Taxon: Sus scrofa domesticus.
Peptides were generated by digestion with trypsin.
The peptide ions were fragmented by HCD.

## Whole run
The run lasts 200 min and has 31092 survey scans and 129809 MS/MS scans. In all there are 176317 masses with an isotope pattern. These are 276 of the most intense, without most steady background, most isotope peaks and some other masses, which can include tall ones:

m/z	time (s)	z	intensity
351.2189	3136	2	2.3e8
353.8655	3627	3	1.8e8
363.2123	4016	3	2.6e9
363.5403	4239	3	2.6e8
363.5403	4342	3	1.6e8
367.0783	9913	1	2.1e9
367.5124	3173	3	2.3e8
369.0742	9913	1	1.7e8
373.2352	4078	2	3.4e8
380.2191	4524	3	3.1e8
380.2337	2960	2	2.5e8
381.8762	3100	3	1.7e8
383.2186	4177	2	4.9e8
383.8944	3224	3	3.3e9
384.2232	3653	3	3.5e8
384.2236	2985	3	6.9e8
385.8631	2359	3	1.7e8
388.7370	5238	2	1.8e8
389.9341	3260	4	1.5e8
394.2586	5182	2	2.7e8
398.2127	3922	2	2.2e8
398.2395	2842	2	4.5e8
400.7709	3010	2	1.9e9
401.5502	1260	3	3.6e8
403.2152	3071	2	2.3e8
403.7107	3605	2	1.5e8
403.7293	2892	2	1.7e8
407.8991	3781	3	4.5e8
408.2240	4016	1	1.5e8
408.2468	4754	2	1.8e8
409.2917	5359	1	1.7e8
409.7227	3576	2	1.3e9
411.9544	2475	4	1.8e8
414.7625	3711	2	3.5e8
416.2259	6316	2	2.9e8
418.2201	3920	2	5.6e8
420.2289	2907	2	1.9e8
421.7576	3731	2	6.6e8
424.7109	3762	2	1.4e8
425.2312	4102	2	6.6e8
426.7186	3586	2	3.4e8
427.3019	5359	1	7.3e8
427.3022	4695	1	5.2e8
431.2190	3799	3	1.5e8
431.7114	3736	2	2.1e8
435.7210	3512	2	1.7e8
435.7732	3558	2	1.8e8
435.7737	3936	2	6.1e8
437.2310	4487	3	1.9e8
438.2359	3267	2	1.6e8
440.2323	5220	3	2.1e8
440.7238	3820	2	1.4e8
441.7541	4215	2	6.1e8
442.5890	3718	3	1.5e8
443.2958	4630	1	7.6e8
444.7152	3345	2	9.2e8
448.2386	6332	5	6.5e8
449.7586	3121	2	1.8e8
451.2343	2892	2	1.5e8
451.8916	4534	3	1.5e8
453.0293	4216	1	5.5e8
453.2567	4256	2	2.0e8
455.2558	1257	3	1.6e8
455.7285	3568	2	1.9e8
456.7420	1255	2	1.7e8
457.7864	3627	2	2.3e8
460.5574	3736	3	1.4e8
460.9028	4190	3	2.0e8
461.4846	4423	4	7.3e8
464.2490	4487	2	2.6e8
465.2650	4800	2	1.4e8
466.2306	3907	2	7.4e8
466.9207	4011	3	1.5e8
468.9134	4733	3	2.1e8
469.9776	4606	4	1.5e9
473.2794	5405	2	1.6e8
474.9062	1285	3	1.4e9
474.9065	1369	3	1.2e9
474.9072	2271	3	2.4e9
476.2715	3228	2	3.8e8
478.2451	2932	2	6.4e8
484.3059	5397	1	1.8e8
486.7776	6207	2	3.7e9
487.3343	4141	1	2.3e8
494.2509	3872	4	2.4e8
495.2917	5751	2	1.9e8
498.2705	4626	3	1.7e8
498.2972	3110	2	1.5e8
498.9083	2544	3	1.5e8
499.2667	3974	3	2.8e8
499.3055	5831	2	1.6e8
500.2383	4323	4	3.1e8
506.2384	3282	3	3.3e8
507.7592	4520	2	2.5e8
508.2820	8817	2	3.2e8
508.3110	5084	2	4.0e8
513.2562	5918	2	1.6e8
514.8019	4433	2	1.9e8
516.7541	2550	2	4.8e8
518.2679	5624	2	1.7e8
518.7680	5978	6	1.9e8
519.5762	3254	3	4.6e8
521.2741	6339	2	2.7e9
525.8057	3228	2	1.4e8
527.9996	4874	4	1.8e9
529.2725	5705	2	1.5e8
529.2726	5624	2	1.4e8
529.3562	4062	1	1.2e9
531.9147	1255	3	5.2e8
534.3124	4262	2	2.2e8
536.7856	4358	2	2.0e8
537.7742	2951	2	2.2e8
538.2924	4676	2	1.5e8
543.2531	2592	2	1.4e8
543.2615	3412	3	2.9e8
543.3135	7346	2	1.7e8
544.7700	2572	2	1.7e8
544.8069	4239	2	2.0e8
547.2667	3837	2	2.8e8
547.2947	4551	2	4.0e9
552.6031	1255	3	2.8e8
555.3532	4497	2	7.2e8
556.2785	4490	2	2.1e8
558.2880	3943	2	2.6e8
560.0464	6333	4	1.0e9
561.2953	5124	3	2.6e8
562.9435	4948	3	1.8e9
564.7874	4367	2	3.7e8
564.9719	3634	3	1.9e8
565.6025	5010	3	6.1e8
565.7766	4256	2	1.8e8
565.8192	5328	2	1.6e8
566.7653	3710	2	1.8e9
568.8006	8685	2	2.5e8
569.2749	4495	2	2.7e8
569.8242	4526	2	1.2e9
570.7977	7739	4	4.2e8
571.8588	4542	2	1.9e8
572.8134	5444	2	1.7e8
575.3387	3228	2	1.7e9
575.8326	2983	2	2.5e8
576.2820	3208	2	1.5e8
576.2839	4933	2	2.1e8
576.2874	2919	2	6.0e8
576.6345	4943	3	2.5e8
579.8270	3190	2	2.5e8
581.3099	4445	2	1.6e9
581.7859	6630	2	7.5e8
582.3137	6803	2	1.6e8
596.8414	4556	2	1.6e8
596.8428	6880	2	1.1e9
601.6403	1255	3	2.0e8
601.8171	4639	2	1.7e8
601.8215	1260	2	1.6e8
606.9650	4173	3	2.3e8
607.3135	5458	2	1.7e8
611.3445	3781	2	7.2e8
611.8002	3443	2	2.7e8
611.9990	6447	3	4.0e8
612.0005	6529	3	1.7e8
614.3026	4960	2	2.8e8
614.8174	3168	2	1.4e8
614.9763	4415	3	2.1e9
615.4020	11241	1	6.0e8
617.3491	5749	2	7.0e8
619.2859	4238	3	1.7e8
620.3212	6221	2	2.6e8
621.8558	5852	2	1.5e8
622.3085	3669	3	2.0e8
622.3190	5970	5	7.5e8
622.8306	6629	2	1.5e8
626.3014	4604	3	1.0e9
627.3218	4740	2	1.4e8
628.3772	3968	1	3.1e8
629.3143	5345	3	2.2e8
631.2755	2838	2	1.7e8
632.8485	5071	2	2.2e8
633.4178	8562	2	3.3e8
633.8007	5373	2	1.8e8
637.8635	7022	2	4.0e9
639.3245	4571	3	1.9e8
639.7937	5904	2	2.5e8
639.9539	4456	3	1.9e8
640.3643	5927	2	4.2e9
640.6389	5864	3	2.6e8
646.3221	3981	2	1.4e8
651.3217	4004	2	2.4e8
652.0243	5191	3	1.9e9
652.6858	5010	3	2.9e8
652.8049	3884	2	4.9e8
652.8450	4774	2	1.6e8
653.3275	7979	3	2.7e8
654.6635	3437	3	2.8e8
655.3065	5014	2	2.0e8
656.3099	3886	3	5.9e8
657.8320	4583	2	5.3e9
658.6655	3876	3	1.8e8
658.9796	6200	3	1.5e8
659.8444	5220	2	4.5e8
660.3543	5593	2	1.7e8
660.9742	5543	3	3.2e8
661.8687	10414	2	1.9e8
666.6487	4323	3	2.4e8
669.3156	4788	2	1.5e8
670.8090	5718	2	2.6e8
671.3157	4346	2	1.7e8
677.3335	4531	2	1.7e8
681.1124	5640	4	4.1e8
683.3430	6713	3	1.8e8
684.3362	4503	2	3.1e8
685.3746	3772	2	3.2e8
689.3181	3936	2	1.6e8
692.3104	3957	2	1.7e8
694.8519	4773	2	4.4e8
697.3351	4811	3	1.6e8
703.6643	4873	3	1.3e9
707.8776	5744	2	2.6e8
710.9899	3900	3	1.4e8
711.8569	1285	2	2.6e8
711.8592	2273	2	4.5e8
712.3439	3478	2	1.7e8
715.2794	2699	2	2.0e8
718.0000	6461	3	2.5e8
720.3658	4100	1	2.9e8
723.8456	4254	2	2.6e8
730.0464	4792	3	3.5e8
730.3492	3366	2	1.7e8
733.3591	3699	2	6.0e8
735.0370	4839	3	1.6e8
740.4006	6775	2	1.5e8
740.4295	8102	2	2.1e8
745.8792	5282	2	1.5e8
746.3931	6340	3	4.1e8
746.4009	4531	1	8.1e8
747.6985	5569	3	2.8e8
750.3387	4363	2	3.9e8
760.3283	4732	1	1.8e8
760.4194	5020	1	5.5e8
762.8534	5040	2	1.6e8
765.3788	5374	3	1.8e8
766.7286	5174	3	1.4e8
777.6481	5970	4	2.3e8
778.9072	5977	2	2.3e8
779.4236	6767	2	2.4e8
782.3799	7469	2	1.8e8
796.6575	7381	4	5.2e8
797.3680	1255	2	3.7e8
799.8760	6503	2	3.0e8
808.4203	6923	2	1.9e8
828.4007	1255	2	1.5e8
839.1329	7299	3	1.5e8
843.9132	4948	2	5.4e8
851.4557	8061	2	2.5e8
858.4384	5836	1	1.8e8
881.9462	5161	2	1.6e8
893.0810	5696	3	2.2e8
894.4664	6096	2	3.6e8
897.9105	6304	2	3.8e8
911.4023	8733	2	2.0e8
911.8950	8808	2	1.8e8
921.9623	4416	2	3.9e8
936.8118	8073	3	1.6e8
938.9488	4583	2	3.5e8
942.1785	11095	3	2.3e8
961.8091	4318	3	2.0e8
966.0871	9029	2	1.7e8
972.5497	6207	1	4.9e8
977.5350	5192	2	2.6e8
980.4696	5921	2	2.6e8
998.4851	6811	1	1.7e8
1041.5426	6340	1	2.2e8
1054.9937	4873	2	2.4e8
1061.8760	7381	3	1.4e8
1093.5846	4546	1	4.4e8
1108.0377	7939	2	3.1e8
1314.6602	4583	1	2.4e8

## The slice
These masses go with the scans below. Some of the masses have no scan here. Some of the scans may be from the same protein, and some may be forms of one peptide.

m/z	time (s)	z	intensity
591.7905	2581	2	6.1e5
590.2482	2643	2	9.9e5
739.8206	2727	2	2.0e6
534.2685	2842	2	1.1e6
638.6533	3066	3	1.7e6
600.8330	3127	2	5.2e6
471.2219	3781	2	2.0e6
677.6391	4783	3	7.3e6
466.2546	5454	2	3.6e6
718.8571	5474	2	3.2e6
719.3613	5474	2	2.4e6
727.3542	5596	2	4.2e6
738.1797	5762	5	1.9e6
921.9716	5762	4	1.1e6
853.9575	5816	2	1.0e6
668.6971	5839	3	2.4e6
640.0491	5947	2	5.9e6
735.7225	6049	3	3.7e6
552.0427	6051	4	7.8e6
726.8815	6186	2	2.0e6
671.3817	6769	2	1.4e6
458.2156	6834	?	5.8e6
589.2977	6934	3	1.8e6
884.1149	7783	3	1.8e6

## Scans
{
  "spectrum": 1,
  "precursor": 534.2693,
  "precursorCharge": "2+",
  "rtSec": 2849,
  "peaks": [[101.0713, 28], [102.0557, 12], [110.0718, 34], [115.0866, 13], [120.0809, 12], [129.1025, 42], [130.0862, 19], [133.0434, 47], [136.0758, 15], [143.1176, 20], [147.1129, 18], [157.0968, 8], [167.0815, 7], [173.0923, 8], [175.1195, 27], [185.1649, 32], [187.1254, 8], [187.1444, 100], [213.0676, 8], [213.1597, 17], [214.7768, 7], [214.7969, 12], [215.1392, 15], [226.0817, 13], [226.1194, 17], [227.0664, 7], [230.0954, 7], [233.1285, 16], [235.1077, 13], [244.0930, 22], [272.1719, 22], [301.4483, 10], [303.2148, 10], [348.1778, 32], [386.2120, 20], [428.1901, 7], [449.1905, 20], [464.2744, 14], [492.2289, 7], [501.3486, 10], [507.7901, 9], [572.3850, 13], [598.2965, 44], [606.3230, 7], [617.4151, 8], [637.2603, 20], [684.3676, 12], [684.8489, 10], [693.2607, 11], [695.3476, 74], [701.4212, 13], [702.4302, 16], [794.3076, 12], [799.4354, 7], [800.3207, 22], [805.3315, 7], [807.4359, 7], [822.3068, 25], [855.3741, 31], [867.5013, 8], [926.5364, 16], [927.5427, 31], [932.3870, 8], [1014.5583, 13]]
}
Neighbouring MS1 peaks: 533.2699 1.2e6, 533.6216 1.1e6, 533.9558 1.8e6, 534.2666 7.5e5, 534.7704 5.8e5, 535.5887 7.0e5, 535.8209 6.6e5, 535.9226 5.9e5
Fragment assignments: y1 +R at 175.1195; y2 +P at 272.1719; y3 +N at 386.2120; y5 +PD at 598.2965; y6 +P at 695.3476; y6 2+ at 348.1778; y7 +C(cam) at 855.3741; y7 2+ at 428.1901; b2 +LV at 213.1597; a2 at 185.1649; C(cam) immonium at 133.0434
ID: LVC(cam)PPDNPR
Confidence: secure
Source protein: a variant or close relative of von Willebrand factor (VWF, Q28833)

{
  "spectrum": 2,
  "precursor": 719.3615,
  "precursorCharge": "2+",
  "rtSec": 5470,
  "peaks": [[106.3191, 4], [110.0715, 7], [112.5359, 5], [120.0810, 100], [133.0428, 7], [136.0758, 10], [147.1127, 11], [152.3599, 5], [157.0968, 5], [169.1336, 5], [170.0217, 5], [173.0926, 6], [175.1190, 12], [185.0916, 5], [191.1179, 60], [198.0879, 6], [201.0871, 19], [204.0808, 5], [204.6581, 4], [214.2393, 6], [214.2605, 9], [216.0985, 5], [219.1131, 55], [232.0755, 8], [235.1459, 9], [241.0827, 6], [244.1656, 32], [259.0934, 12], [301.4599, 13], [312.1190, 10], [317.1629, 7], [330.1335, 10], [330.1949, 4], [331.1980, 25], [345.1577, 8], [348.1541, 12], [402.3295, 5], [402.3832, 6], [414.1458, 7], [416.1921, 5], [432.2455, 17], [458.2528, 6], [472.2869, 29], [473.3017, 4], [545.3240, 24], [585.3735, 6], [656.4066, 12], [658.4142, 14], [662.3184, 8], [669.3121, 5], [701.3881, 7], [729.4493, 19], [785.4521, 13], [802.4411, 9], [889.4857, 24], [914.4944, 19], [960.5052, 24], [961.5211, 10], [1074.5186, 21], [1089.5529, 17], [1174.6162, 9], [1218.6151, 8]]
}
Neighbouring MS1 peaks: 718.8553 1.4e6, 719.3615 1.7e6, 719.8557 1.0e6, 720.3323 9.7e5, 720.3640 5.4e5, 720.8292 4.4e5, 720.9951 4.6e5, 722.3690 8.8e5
Fragment assignments: y1 +K at 147.1127; y2 +P at 244.1656; y3 +S at 331.1980; y4 +T at 432.2455; y5 +L at 545.3240; y6 +I at 658.4142; y7 +A at 729.4493; y8 +C(cam) at 889.4857; y10 +EA at 1089.5529; y11 +E at 1218.6151; b2 +FA at 219.1131; b3 +E at 348.1541; a2 at 191.1179; int SP-CO at 157.0968; int AE-CO at 173.0926; int SP at 185.0916; int AE at 201.0871; int AC(cam)-CO at 204.0808; int AC(cam) at 232.0755; int EE-H2O at 241.0827; int EE at 259.0934; int C(cam)AI at 345.1577; F immonium at 120.0810; C(cam) immonium at 133.0428
ID: FAEEAC(cam)AILTSPK via the M+1 peak
Confidence: secure
Source protein: von Willebrand factor (VWF, Q28833)

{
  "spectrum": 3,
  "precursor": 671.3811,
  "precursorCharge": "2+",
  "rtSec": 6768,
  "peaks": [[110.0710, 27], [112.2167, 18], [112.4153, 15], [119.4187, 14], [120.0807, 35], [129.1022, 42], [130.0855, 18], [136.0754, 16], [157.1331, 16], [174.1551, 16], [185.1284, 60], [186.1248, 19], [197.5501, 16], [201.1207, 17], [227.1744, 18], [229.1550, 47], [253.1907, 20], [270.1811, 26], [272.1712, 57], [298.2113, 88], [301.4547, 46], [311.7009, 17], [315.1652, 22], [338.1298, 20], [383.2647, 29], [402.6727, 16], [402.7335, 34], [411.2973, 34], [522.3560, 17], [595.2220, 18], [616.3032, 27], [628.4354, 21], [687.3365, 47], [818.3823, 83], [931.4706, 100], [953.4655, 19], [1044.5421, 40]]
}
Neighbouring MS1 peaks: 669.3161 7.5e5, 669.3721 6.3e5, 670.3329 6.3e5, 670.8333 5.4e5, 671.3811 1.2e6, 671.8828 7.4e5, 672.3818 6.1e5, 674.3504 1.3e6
Fragment assignments: y2 +PR at 272.1712; y5 +SQE at 616.3032; y6 +A at 687.3365; y7 +M at 818.3823; y8 +L at 931.4706; y9 +L at 1044.5421; b2 +IA at 185.1284; b3 +L at 298.2113; b4 +L at 411.2973; a2 at 157.1331; int LL at 227.1744
ID: IALLLMASQEPR
Confidence: secure
Source protein: von Willebrand factor (VWF, Q28833)

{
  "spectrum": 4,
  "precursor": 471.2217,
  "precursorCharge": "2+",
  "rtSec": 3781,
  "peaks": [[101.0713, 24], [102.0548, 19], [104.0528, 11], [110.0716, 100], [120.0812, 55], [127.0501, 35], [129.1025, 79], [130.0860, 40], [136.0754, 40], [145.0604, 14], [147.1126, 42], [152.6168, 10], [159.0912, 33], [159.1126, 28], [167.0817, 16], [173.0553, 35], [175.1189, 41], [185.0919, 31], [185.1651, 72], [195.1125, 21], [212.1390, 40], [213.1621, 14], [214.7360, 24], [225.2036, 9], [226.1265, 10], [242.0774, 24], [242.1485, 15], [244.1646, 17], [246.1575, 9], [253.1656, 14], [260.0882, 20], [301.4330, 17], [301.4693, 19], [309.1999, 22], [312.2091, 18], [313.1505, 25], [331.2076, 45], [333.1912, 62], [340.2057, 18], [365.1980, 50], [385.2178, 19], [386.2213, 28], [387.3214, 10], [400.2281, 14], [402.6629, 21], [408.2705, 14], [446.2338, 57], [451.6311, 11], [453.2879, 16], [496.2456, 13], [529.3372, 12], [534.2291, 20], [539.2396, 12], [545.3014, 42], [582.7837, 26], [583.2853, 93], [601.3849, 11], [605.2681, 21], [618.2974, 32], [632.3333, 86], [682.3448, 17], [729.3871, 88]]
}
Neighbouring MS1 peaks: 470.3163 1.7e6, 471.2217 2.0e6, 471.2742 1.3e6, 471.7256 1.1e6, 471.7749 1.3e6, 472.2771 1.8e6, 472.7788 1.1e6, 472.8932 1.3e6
Fragment assignments: y1 +K at 147.1126; y2 +W at 333.1912; y4 +SY at 583.2853; b2 +GD at 173.0553; b3 +S at 260.0882; y1-H2O at 129.1025; y1-NH3 at 130.0860; b3-H2O at 242.0774; a2 at 145.0604; Y immonium at 136.0754; W immonium at 159.0912
ID: GDSVSYWK
Confidence: secure
Source protein: von Willebrand factor (VWF, Q28833)

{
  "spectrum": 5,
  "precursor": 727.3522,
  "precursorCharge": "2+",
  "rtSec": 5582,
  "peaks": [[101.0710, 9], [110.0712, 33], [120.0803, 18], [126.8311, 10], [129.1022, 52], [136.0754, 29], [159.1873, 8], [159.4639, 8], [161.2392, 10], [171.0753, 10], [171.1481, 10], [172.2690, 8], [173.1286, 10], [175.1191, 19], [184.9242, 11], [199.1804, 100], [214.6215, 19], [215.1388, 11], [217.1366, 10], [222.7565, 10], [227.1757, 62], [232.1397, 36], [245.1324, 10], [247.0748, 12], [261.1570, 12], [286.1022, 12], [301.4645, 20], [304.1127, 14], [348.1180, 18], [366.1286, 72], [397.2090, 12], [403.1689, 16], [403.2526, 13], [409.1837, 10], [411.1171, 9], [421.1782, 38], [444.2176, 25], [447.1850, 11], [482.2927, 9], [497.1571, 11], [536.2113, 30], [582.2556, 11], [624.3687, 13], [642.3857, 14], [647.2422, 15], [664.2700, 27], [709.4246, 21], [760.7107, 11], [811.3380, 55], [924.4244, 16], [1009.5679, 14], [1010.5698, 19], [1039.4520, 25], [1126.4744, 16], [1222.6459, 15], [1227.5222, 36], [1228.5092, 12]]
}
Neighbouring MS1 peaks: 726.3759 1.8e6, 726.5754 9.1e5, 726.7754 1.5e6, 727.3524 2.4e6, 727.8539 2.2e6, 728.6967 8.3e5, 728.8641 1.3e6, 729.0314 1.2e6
Fragment assignments: y2 +NK at 261.1570; y3 +C(cam) at 421.1782; y4 +D at 536.2113; y5 +Q at 664.2700; y6 +F at 811.3380; y7 +I at 924.4244; y8 +D at 1039.4520; y9 +S at 1126.4744; y10 +T at 1227.5222; b2 +IL at 227.1757; y1-H2O at 129.1022; y5-NH3 at 647.2422; a2 at 199.1804; int TSD-H2O at 286.1022; int TSD at 304.1127; Q immonium at 101.0710; F immonium at 120.0803
ID: ILTSDIFQDC(cam)NK
Confidence: secure
Source protein: von Willebrand factor (VWF, Q28833)

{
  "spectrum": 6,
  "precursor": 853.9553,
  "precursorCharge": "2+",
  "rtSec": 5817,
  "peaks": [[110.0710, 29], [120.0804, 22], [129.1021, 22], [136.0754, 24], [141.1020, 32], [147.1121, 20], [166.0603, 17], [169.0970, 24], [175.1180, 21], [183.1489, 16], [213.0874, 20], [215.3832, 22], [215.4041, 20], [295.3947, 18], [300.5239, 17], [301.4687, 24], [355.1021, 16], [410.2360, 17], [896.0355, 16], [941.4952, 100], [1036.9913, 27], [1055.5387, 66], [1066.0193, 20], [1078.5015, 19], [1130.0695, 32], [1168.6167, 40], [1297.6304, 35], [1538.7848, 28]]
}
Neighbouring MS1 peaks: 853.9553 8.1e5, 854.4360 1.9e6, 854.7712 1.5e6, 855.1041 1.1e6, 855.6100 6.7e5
Fragment assignments: y1 +R at 175.1180; y8 at 941.4952; y9 +N at 1055.5387; y10 +L at 1168.6167; y13 +LQE at 1538.7848; b2 +AP at 169.0970; b4 +LQ at 410.2360; a2 at 141.1020
ID: APLQELNPAQEEVLR
Confidence: probable
Source protein: 4-hydroxy-2-oxoglutarate aldolase, mitochondrial (HOGA1, F1S8X9)

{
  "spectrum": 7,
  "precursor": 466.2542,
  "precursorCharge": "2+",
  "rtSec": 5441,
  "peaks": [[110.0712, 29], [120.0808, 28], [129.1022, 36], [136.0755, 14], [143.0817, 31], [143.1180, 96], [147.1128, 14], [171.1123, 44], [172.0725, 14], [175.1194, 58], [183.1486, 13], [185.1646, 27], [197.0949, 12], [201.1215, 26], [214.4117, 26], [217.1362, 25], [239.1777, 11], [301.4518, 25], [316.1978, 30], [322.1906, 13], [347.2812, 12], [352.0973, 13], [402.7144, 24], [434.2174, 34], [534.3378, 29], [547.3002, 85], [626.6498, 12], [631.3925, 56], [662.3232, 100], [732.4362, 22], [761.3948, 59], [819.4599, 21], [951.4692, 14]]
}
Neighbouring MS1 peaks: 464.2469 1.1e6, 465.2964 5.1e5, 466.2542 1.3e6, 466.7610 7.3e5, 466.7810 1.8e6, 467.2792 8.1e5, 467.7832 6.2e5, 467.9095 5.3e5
Fragment assignments: y1 +R at 175.1194; y3 +MQ at 434.2174; y4 +L at 547.3002; y5 +D at 662.3232; y6 +V at 761.3948; b2 +GL at 171.1123; a2 at 143.1180
ID: GLVDLMQR
Confidence: probable
Source protein: von Willebrand factor (VWF, Q28833)

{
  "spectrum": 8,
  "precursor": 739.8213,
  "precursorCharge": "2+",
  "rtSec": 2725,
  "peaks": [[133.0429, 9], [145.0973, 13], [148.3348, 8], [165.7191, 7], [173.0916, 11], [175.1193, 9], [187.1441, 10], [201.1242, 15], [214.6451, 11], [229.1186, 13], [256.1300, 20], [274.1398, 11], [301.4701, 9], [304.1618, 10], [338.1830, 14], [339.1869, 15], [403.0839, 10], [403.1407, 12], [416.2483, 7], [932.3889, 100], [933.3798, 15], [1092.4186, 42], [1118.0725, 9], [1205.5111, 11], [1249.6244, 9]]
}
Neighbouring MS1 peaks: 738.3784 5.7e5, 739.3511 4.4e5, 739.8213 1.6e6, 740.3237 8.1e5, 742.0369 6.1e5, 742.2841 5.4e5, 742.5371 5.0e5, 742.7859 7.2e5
Fragment assignments: y1 +R at 175.1193; y2 +E at 304.1618; y7 at 932.3889; y8 +C(cam) at 1092.4186; y9 +L at 1205.5111; b2 +TA at 173.0916; b3 +T at 274.1398; b3-H2O at 256.1300; a2 at 145.0973; int QNC(cam) at 403.1407; C(cam) immonium at 133.0429
ID: TATLC(cam)PQNC(cam)EER
Confidence: secure
Source protein: von Willebrand factor (VWF, Q28833)

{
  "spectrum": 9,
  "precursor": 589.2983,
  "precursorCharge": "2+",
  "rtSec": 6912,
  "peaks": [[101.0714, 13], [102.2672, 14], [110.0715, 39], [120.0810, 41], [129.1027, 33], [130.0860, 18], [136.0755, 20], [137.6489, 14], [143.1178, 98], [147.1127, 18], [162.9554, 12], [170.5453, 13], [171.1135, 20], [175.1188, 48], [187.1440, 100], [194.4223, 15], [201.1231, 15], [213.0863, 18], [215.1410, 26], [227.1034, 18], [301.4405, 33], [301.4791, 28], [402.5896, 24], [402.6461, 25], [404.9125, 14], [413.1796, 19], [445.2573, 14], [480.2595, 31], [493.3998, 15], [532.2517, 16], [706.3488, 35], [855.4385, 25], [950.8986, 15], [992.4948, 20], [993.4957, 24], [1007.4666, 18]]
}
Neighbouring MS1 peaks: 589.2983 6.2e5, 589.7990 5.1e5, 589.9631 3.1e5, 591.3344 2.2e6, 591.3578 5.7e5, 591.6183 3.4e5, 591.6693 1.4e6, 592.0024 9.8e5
Fragment assignments: y1 +K at 147.1127; y3 +WF at 480.2595; y5 +PE at 706.3488; y8 +SDV at 1007.4666; b2 +GI at 171.1135; y1-H2O at 129.1027; y1-NH3 at 130.0860; a2 at 143.1178; int PEW at 413.1796; F immonium at 120.0810
ID: GISDVPEWFK
Confidence: probable
Source protein: Acetoacetyl-CoA synthetase (A0A8D1PCU6)

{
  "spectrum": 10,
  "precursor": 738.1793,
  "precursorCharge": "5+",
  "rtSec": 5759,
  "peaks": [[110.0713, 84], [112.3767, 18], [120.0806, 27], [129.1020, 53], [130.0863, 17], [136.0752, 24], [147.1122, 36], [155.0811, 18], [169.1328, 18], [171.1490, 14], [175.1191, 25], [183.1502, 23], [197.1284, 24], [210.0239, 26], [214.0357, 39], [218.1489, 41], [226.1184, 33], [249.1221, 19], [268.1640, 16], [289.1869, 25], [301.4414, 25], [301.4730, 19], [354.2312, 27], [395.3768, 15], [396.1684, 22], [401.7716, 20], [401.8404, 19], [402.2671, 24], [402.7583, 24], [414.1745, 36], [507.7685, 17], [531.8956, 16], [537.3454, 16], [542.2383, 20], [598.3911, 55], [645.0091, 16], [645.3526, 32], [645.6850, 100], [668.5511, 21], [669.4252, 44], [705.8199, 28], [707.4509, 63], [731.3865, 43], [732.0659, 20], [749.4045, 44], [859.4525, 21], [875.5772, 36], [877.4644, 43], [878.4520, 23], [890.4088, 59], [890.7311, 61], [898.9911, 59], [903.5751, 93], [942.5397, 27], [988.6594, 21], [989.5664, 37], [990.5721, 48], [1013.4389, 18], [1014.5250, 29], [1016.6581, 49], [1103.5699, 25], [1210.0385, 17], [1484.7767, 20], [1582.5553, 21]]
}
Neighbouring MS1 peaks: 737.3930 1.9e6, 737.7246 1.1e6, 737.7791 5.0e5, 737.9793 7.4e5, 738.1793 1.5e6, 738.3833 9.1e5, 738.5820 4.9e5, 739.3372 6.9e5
Fragment assignments: y1 +R at 175.1191; y7 at 749.4045; y8 +Q at 877.4644; y9 +H at 1014.5250; y9 2+ at 507.7685; y24 3+ at 890.4088; b5 at 537.3454; b7 +VA at 707.4509; b7 2+ at 354.2312; b8 2+ +P at 402.7583; b9 +V at 903.5751; b10 +L at 1016.6581; y8-H2O at 859.4525; a9 at 875.5772; a10 at 988.6594; int PGA at 226.1184; int PGI at 268.1640; H immonium at 110.0713; Y immonium at 136.0752
ID: RPGIIVAPVLPGAYQQSHSQGYGYMHQTSLSSVR via the M+2 peak
Confidence: favoured
Source protein: SH3 domain-containing protein (NEBL, A0A8D0P0C5), if the peptide is right

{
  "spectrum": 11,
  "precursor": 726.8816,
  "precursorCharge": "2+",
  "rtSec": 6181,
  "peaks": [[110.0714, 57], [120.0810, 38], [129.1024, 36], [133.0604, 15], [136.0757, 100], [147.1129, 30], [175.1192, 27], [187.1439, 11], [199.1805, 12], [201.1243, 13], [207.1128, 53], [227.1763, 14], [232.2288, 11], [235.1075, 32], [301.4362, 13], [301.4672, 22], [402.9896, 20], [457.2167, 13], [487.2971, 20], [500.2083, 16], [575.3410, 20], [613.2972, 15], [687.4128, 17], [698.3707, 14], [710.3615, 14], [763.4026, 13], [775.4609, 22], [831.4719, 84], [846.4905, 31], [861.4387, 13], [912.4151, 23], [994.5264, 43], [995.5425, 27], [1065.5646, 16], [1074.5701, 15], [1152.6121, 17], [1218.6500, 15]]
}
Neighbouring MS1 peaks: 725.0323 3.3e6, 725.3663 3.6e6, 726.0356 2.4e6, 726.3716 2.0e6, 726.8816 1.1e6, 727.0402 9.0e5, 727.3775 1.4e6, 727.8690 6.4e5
Fragment assignments: y1 +K at 147.1129; y5 at 575.3410; y7 +SI at 775.4609; y8 +A at 846.4905; y12 at 1218.6500; b2 +YA at 235.1075; y1-H2O at 129.1024; a2 at 207.1128; Y immonium at 136.0757
ID: YAGSEVASISEVLK
Confidence: probable
Source protein: von Willebrand factor (VWF, Q28833)

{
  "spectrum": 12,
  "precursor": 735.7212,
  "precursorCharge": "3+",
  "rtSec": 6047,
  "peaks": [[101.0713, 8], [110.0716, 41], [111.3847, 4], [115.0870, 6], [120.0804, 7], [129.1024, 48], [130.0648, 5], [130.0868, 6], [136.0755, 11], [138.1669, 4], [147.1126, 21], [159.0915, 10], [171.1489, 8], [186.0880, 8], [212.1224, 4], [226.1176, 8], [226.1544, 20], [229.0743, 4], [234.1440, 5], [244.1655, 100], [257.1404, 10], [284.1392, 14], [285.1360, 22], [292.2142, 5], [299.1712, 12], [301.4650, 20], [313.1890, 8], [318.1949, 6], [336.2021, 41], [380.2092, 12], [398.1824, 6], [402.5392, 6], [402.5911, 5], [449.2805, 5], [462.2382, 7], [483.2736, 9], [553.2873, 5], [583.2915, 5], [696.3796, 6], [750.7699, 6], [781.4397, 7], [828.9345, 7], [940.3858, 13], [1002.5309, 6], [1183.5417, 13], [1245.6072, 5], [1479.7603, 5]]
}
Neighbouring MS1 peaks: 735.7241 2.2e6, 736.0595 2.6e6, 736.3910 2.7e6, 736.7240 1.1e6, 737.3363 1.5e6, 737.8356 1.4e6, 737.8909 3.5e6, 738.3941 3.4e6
Fragment assignments: y1 +K at 147.1126; y2 +P at 244.1655; y9 at 1183.5417; b3 +VVH at 336.2021; b4 +F at 483.2736; b7 +LGQ at 781.4397; y1-H2O at 129.1024; y1-NH3 at 130.0868; y2-H2O at 226.1544; b3-H2O at 318.1949; a2 at 171.1489; int GQ at 186.0880; int HF-CO at 257.1404; int PW at 284.1392; int HF at 285.1360; int LGQ at 299.1712; int PWN at 398.1824; Q immonium at 101.0713; H immonium at 110.0716; F immonium at 120.0804; Y immonium at 136.0755; W immonium at 159.0915
ID: VVHFLGQIKPWNYTYDPK
Confidence: probable
Source protein: glycogenin glucosyltransferase (A0A480PWJ1)

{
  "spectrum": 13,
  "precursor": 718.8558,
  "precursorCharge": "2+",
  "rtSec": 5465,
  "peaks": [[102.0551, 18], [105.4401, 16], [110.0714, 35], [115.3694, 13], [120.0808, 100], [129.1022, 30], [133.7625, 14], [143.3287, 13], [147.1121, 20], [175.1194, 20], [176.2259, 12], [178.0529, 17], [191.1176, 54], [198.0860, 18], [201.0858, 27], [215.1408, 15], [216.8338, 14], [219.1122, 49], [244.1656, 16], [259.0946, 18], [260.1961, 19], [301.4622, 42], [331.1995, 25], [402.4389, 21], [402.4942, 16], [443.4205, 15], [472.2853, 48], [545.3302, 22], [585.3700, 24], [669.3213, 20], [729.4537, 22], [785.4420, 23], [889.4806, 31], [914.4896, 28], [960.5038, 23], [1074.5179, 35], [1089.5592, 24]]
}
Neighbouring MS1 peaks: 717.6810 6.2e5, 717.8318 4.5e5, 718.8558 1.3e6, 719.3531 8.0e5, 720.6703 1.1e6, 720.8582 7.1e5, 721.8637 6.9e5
Fragment assignments: y1 +K at 147.1121; y2 +P at 244.1656; y3 +S at 331.1995; y5 +LT at 545.3302; y7 +AI at 729.4537; y8 +C(cam) at 889.4806; y9 +A at 960.5038; y10 +E at 1089.5592; b2 +FA at 219.1122; y1-H2O at 129.1022; a2 at 191.1176; int AE at 201.0858; int LT at 215.1408; int EE at 259.0946; E immonium at 102.0551; F immonium at 120.0808
ID: FAEEAC(cam)AILTSPK
Confidence: secure
Source protein: von Willebrand factor (VWF, Q28833)

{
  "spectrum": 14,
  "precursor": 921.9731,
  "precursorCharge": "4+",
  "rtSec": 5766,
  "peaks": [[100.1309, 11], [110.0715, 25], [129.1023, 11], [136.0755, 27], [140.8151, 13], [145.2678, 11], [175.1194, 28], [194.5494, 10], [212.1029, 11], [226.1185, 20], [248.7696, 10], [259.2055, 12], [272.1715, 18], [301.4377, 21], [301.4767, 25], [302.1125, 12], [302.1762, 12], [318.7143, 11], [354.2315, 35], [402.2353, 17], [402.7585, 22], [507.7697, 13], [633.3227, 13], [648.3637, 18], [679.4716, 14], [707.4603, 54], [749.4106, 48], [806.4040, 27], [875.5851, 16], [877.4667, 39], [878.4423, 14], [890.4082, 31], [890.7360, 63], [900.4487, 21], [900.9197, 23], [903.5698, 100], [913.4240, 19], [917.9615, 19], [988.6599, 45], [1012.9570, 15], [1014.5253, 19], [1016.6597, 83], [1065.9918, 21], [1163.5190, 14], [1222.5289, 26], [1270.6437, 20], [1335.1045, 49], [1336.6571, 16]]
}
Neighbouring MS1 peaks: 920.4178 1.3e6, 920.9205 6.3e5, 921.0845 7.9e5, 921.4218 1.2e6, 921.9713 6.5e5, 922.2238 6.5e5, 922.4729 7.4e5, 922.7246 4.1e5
Fragment assignments: y1 +R at 175.1194; y6 at 648.3637; y7 +T at 749.4106; y8 +Q at 877.4667; y9 +H at 1014.5253; y9 2+ at 507.7697; y16 2+ at 900.9197; y18 2+ +SH at 1012.9570; y24 2+ at 1335.1045; y24 3+ at 890.4082; b6 2+ at 318.7143; b7 +A at 707.4603; b7 2+ at 354.2315; b8 2+ +P at 402.7585; b9 +V at 903.5698; b10 +L at 1016.6597; b24 2+ at 1270.6437; y5-H2O 2+ at 272.1715; a9 at 875.5851; a10 at 988.6599; int PGA at 226.1185; H immonium at 110.0715; Y immonium at 136.0755; y24 3+ M+1 at 890.7360
ID: RPGIIVAPVLPGAYQQSHSQGYGYMHQTSLSSVR
Confidence: probable
Source protein: SH3 domain-containing protein (NEBL, A0A8D0P0C5)

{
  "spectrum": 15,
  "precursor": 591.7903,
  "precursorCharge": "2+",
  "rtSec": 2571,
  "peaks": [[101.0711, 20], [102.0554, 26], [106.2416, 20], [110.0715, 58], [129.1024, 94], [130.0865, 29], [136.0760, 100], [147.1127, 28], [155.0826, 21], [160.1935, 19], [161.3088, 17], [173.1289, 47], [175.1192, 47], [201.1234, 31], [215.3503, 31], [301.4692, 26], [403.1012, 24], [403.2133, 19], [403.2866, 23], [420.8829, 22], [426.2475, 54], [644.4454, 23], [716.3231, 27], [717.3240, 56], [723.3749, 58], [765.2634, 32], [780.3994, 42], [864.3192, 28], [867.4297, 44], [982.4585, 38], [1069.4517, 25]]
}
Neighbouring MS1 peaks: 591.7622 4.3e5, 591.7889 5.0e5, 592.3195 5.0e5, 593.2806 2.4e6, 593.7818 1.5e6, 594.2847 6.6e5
Fragment assignments: y1 +R at 175.1192; y4 +PGP at 426.2475; y7 +PAE at 723.3749; y8 +G at 780.3994; y9 +S at 867.4297; y10 +D at 982.4585; b2 +LS at 201.1234; a2 at 173.1289; E immonium at 102.0554
ID: LSDSGPAEPGPR
Confidence: secure
Source protein: D-ribitol-5-phosphate cytidylyltransferase (CRPPA, A0A8D0SAR8)

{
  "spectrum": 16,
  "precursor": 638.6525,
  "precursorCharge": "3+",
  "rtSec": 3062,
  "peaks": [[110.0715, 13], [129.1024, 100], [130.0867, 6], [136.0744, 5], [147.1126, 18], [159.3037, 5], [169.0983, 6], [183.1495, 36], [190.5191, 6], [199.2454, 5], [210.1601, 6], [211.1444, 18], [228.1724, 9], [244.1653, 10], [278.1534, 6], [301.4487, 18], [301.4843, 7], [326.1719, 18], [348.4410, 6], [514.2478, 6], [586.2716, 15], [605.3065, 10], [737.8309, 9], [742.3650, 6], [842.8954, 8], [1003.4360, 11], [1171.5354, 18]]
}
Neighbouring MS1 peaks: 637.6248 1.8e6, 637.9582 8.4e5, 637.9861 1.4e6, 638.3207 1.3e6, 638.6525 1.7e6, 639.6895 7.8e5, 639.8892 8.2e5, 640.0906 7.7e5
Fragment assignments: y1 +K at 147.1126; y2 +M at 278.1534; y5 +NNV at 605.3065; y6 +H at 742.3650; y8 +TC(cam) at 1003.4360; y10 +PA at 1171.5354; y10 2+ at 586.2716; y13 2+ +DTS at 737.8309; y15 2+ +PL at 842.8954; b2 +KV at 228.1724; y1-H2O at 129.1024; y1-NH3 at 130.0867; b2-H2O at 210.1601; b2-NH3 at 211.1444; int PA at 169.0983; int PLD at 326.1719; int PLDTS at 514.2478; H immonium at 110.0715
ID: KVPLDTSPATC(cam)HNNVMK via the M+2 peak
Confidence: secure
Source protein: von Willebrand factor (VWF, Q28833)

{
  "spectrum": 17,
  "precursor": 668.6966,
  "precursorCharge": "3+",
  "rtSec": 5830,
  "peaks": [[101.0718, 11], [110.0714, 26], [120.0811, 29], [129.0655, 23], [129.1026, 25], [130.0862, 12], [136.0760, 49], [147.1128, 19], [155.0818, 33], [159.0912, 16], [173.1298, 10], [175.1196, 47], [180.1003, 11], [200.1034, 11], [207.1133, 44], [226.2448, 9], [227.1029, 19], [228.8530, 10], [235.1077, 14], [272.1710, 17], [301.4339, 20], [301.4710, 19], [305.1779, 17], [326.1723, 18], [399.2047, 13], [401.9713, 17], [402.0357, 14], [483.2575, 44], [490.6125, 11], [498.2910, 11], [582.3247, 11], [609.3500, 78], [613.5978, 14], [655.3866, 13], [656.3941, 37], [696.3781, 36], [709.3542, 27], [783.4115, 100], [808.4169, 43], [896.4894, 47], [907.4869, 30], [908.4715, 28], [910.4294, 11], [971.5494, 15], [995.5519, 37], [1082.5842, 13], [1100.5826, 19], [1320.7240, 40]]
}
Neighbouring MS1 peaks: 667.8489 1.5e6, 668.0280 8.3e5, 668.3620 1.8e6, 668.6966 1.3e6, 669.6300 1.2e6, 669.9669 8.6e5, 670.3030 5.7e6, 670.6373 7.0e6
Fragment assignments: y1 +R at 175.1196; y3 +SH at 399.2047; y5 +PL at 609.3500; y5 2+ at 305.1779; y6 +S at 696.3781; y7 +S at 783.4115; y8 +L at 896.4894; y9 +V at 995.5519; y9 2+ at 498.2910; y12 +PEV at 1320.7240; b2 +AG at 129.0655; b3 +A at 200.1034; a2 at 101.0718; int PG at 155.0818; int PE at 227.1029; int PEV at 326.1723; int PGSLQ at 483.2575; H immonium at 110.0714
ID: AGAPGSLQPEVVLSSPLSHR via the M+2 peak
Confidence: secure
Source protein: von Willebrand factor (VWF, Q28833)

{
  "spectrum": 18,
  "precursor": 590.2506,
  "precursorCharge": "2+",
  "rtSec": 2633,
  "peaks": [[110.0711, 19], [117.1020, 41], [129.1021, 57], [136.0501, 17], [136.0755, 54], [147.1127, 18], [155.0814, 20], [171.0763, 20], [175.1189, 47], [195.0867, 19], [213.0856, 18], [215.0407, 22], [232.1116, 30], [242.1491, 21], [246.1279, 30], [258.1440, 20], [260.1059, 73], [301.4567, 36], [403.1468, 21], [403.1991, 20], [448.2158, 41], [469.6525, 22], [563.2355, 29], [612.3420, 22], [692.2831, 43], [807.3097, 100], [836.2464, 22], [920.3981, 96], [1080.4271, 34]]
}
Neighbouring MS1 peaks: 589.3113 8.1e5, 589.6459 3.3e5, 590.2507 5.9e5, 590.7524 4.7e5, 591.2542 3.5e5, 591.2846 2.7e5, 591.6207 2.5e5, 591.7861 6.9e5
Fragment assignments: y1 +R at 175.1189; y4 +GSE at 448.2158; y5 +D at 563.2355; y6 +E at 692.2831; y7 +D at 807.3097; y8 +I at 920.3981; y9 +C(cam) at 1080.4271; b2 +VC(cam) at 260.1059; a2 at 232.1116
ID: VC(cam)IDEDGSER
Confidence: secure
Source protein: von Willebrand factor (VWF, Q28833)

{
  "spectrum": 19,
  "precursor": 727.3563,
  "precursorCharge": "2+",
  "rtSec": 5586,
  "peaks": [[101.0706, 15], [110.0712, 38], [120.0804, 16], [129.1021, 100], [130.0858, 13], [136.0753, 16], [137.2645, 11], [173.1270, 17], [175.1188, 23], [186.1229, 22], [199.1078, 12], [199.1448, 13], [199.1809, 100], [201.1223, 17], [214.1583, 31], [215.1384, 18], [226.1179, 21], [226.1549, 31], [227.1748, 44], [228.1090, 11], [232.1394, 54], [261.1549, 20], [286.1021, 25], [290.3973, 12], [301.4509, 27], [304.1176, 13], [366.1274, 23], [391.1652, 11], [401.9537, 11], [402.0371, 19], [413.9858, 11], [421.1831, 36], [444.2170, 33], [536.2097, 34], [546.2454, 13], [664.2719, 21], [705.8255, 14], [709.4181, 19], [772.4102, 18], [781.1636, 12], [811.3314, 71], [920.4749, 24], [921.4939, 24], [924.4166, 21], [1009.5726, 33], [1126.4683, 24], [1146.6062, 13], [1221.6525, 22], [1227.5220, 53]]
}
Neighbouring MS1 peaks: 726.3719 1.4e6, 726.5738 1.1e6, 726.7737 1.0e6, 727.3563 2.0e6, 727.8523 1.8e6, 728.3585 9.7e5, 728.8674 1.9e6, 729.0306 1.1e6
The same precursor as scan 5 and at about the same time. Shared peaks include that scan's y2, y3, y4, y5, y6, y7, y9 and y10.
Fragment assignments: y2 +NK at 261.1549; y3 +C(cam) at 421.1831; y4 +D at 536.2097; y5 +Q at 664.2719; y6 +F at 811.3314; y7 +I at 924.4166; y9 +SD at 1126.4683; y10 +T at 1227.5220; b2 +IL at 227.1748; y1-H2O at 129.1021; y1-NH3 at 130.0858; b7-H2O at 772.4102; a2 at 199.1809; Q immonium at 101.0706; F immonium at 120.0804
ID: ILTSDIFQDC(cam)NK
Confidence: secure
Source protein: von Willebrand factor (VWF, Q28833)

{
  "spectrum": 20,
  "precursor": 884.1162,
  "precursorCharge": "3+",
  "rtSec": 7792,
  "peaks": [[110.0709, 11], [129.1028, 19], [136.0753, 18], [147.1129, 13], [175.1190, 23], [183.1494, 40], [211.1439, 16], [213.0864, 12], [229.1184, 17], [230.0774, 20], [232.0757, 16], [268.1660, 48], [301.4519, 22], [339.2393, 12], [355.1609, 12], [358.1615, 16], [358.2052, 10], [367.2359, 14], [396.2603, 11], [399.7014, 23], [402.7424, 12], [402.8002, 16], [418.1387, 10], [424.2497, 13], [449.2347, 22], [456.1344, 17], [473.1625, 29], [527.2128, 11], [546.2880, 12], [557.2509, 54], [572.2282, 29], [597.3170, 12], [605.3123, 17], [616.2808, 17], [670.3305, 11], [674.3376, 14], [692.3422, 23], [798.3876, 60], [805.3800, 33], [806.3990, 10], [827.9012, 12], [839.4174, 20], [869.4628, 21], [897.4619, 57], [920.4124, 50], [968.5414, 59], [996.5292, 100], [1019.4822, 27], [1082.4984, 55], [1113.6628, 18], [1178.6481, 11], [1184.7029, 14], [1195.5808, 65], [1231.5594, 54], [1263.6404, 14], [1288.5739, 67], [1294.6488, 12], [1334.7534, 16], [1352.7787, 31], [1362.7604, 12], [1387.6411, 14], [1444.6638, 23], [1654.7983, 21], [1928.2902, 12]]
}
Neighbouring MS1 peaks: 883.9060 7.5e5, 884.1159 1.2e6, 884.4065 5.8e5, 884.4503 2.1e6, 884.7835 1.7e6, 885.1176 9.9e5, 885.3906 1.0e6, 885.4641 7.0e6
Fragment assignments: y1 +R at 175.1190; y4 +ELE at 546.2880; y5 +Q at 674.3376; y6 +M at 805.3800; y7 +D at 920.4124; y8 +V at 1019.4822; y10 +PD at 1231.5594; y10 2+ at 616.2808; y11 +G at 1288.5739; y12 +V at 1387.6411; y13 +G at 1444.6638; y15 +PI at 1654.7983; y15 2+ at 827.9012; b5 at 557.2509; b6 +I at 670.3305; b7 +Q at 798.3876; b7 2+ at 399.7014; b8 +V at 897.4619; b8 2+ at 449.2347; b9 +V at 996.5292; b13 at 1362.7604; a8 at 869.4628; a13 at 1334.7534; int PI-CO at 183.1494; int PI at 211.1439; int PD at 213.0864; int DI at 229.1184; int PIG at 268.1660; int VPIG at 367.2359
ID: RMPGDIQVVPIGVGPDVDMQELER
Confidence: secure
Source protein: von Willebrand factor (VWF, Q28833)
Likely interfering peptide: DNENVINEFSSELEK (2+), giving y1 at 147.1129; b2 at 230.0774; b4 at 473.1625; b5 at 572.2282; y5 at 605.3123; y6 at 692.3422; y7 at 839.4174; y9 at 1082.4984; y10 at 1195.5808; y11 at 1294.6488

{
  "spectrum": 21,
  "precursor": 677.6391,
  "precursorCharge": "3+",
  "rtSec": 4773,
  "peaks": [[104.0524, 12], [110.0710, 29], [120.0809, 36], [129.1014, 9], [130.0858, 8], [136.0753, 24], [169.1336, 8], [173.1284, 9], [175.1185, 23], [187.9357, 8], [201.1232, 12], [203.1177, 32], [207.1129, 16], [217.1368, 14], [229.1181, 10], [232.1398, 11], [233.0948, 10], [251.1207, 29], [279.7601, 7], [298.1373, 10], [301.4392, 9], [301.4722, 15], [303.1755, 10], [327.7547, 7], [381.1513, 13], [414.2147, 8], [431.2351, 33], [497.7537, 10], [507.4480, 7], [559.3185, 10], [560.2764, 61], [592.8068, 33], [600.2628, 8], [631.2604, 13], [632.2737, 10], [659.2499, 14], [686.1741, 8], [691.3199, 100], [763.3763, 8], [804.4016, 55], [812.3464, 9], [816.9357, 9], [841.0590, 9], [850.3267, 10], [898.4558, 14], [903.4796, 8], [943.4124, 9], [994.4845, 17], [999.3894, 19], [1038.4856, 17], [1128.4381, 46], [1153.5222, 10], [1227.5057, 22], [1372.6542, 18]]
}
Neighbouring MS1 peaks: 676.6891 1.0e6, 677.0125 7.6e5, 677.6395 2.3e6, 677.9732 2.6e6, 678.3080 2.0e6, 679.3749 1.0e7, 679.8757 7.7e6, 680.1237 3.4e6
Fragment assignments: y1 +R at 175.1185; y2 +G at 232.1398; y3 +A at 303.1755; y4 +Q at 431.2351; y5 +E at 560.2764; y6 +M at 691.3199; y7 +L at 804.4016; y13 at 1372.6542; b9 at 999.3894; b10 +E at 1128.4381; b11 +V at 1227.5057; a2 at 251.1207; int EV-CO at 201.1232; int EV at 229.1181; int NEH at 381.1513; M immonium at 104.0524; H immonium at 110.0710; F immonium at 120.0809
ID: FMNEHPGGEEVLMEQAGR
Confidence: secure
Source protein: Cytochrome b5 (A0A4X1SFP3)

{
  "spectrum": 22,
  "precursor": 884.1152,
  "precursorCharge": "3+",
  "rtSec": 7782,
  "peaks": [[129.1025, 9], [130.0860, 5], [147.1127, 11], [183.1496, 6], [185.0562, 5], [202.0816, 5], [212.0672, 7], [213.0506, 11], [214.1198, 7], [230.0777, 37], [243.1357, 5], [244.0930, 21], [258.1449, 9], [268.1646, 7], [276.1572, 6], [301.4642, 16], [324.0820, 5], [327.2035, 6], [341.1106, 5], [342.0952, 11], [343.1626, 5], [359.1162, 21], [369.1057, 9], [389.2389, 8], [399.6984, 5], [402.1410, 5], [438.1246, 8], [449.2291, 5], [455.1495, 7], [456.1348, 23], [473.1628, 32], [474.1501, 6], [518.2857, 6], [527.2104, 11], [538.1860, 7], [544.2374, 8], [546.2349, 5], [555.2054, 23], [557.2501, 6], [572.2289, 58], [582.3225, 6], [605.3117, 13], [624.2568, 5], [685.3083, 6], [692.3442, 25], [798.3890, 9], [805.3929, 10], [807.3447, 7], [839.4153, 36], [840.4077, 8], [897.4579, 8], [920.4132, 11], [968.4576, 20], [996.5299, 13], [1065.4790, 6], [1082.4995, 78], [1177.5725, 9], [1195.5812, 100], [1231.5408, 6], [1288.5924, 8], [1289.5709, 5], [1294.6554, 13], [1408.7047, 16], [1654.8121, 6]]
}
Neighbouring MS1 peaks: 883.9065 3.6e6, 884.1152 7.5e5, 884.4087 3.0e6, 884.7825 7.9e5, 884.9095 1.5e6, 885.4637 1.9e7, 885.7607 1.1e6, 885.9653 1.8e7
The same precursor as scan 20 and at about the same time. Shared peaks include scan 20's b8, b8 2+, b9, y6, y7, y10, y11 and y15.
Fragment assignments: y6 at 805.3929; y7 +D at 920.4132; y10 +PDV at 1231.5408; y11 +G at 1288.5924; y15 at 1654.8121; b5 at 557.2501; b7 +IQ at 798.3890; b7 2+ at 399.6984; b8 +V at 897.4579; b8 2+ at 449.2291; b9 +V at 996.5299
ID: RMPGDIQVVPIGVGPDVDMQELER
Confidence: probable
Source protein: von Willebrand factor (VWF, Q28833)
Likely interfering peptide: DNENVINEFSSELEK (2+), giving y1 at 147.1127; b2 at 230.0777; y2 at 276.1572; b3 at 359.1162; y3 at 389.2389; b4 at 473.1628; b5 at 572.2289; y5 at 605.3117; y6 at 692.3442; y7 at 839.4153; y8 at 968.4576; y9 at 1082.4995; y10 at 1195.5812; y11 at 1294.6554

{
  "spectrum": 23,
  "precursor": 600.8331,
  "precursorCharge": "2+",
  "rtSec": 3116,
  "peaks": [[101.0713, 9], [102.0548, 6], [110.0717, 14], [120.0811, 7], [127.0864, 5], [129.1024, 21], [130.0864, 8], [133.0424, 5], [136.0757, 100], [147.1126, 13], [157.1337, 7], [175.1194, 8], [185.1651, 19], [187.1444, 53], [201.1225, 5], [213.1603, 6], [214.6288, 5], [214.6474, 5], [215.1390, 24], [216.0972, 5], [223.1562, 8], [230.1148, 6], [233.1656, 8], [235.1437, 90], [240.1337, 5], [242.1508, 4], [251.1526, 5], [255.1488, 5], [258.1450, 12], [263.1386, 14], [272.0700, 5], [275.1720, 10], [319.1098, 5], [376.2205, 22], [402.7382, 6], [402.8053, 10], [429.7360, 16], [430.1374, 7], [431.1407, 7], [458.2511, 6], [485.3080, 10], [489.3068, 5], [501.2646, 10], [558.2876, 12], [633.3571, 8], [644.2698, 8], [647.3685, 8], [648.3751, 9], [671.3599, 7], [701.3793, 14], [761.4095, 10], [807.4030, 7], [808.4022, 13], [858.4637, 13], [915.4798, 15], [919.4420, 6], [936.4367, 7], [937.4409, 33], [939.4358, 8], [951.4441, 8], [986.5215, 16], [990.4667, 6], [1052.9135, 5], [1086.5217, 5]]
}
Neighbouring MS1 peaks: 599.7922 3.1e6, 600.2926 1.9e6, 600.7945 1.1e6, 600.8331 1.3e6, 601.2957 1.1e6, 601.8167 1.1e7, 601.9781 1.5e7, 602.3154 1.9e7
Fragment assignments: y1 +K at 147.1126; y6 at 633.3571; y8 +GA at 761.4095; y9 +P at 858.4637; y9 2+ at 429.7360; y10 +G at 915.4798; y10 2+ at 458.2511; y11 +A at 986.5215; b2 +TL at 215.1390; y1-H2O at 129.1024; y1-NH3 at 130.0864; a2 at 187.1444; int GAS at 216.0972; int LAG at 242.1508
ID: TLAGPGASSNVVK
Confidence: secure
Source protein: von Willebrand factor (VWF, Q28833)

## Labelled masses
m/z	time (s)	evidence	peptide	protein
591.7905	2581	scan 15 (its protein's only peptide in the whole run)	LSDSGPAEPGPR	CRPPA (rests on one peptide)
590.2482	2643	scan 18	VC(cam)IDEDGSER	VWF
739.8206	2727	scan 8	TATLC(cam)PQNC(cam)EER	VWF
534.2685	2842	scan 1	LVC(cam)PPDNPR	a variant or close relative of VWF
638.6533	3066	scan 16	KVPLDTSPATC(cam)HNNVMK via the M+2 peak	VWF
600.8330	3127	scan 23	TLAGPGASSNVVK	VWF
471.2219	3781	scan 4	GDSVSYWK	VWF
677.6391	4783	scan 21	FMNEHPGGEEVLMEQAGR	Cytochrome b5 (A0A4X1SFP3)
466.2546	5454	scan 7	GLVDLMQR	VWF
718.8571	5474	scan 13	FAEEAC(cam)AILTSPK	VWF
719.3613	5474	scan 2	FAEEAC(cam)AILTSPK via the M+1 peak	VWF
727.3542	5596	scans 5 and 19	ILTSDIFQDC(cam)NK	VWF
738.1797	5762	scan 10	RPGIIVAPVLPGAYQQSHSQGYGYMHQTSLSSVR via the M+2 peak (uncertain)	NEBL, if the peptide is right
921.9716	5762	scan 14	RPGIIVAPVLPGAYQQSHSQGYGYMHQTSLSSVR	NEBL
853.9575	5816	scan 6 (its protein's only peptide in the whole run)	APLQELNPAQEEVLR	HOGA1 (rests on one peptide)
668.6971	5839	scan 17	AGAPGSLQPEVVLSSPLSHR via the M+2 peak	VWF
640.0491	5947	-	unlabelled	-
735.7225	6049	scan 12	VVHFLGQIKPWNYTYDPK	glycogenin glucosyltransferase (A0A480PWJ1)
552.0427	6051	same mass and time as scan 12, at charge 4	VVHFLGQIKPWNYTYDPK	glycogenin glucosyltransferase (A0A480PWJ1)
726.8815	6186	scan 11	YAGSEVASISEVLK	VWF
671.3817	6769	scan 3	IALLLMASQEPR	VWF
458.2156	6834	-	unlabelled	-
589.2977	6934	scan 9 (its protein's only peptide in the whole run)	GISDVPEWFK	Acetoacetyl-CoA synthetase (A0A8D1PCU6) (rests on one peptide)
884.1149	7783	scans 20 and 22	RMPGDIQVVPIGVGPDVDMQELER	VWF

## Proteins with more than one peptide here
- Scans 1, 2, 3, 4, 5, 7, 8, 11, 13, 16, 17, 18, 19, 20, 22 and 23: 13 peptides of von Willebrand factor (VWF, Q28833) or of its close relatives.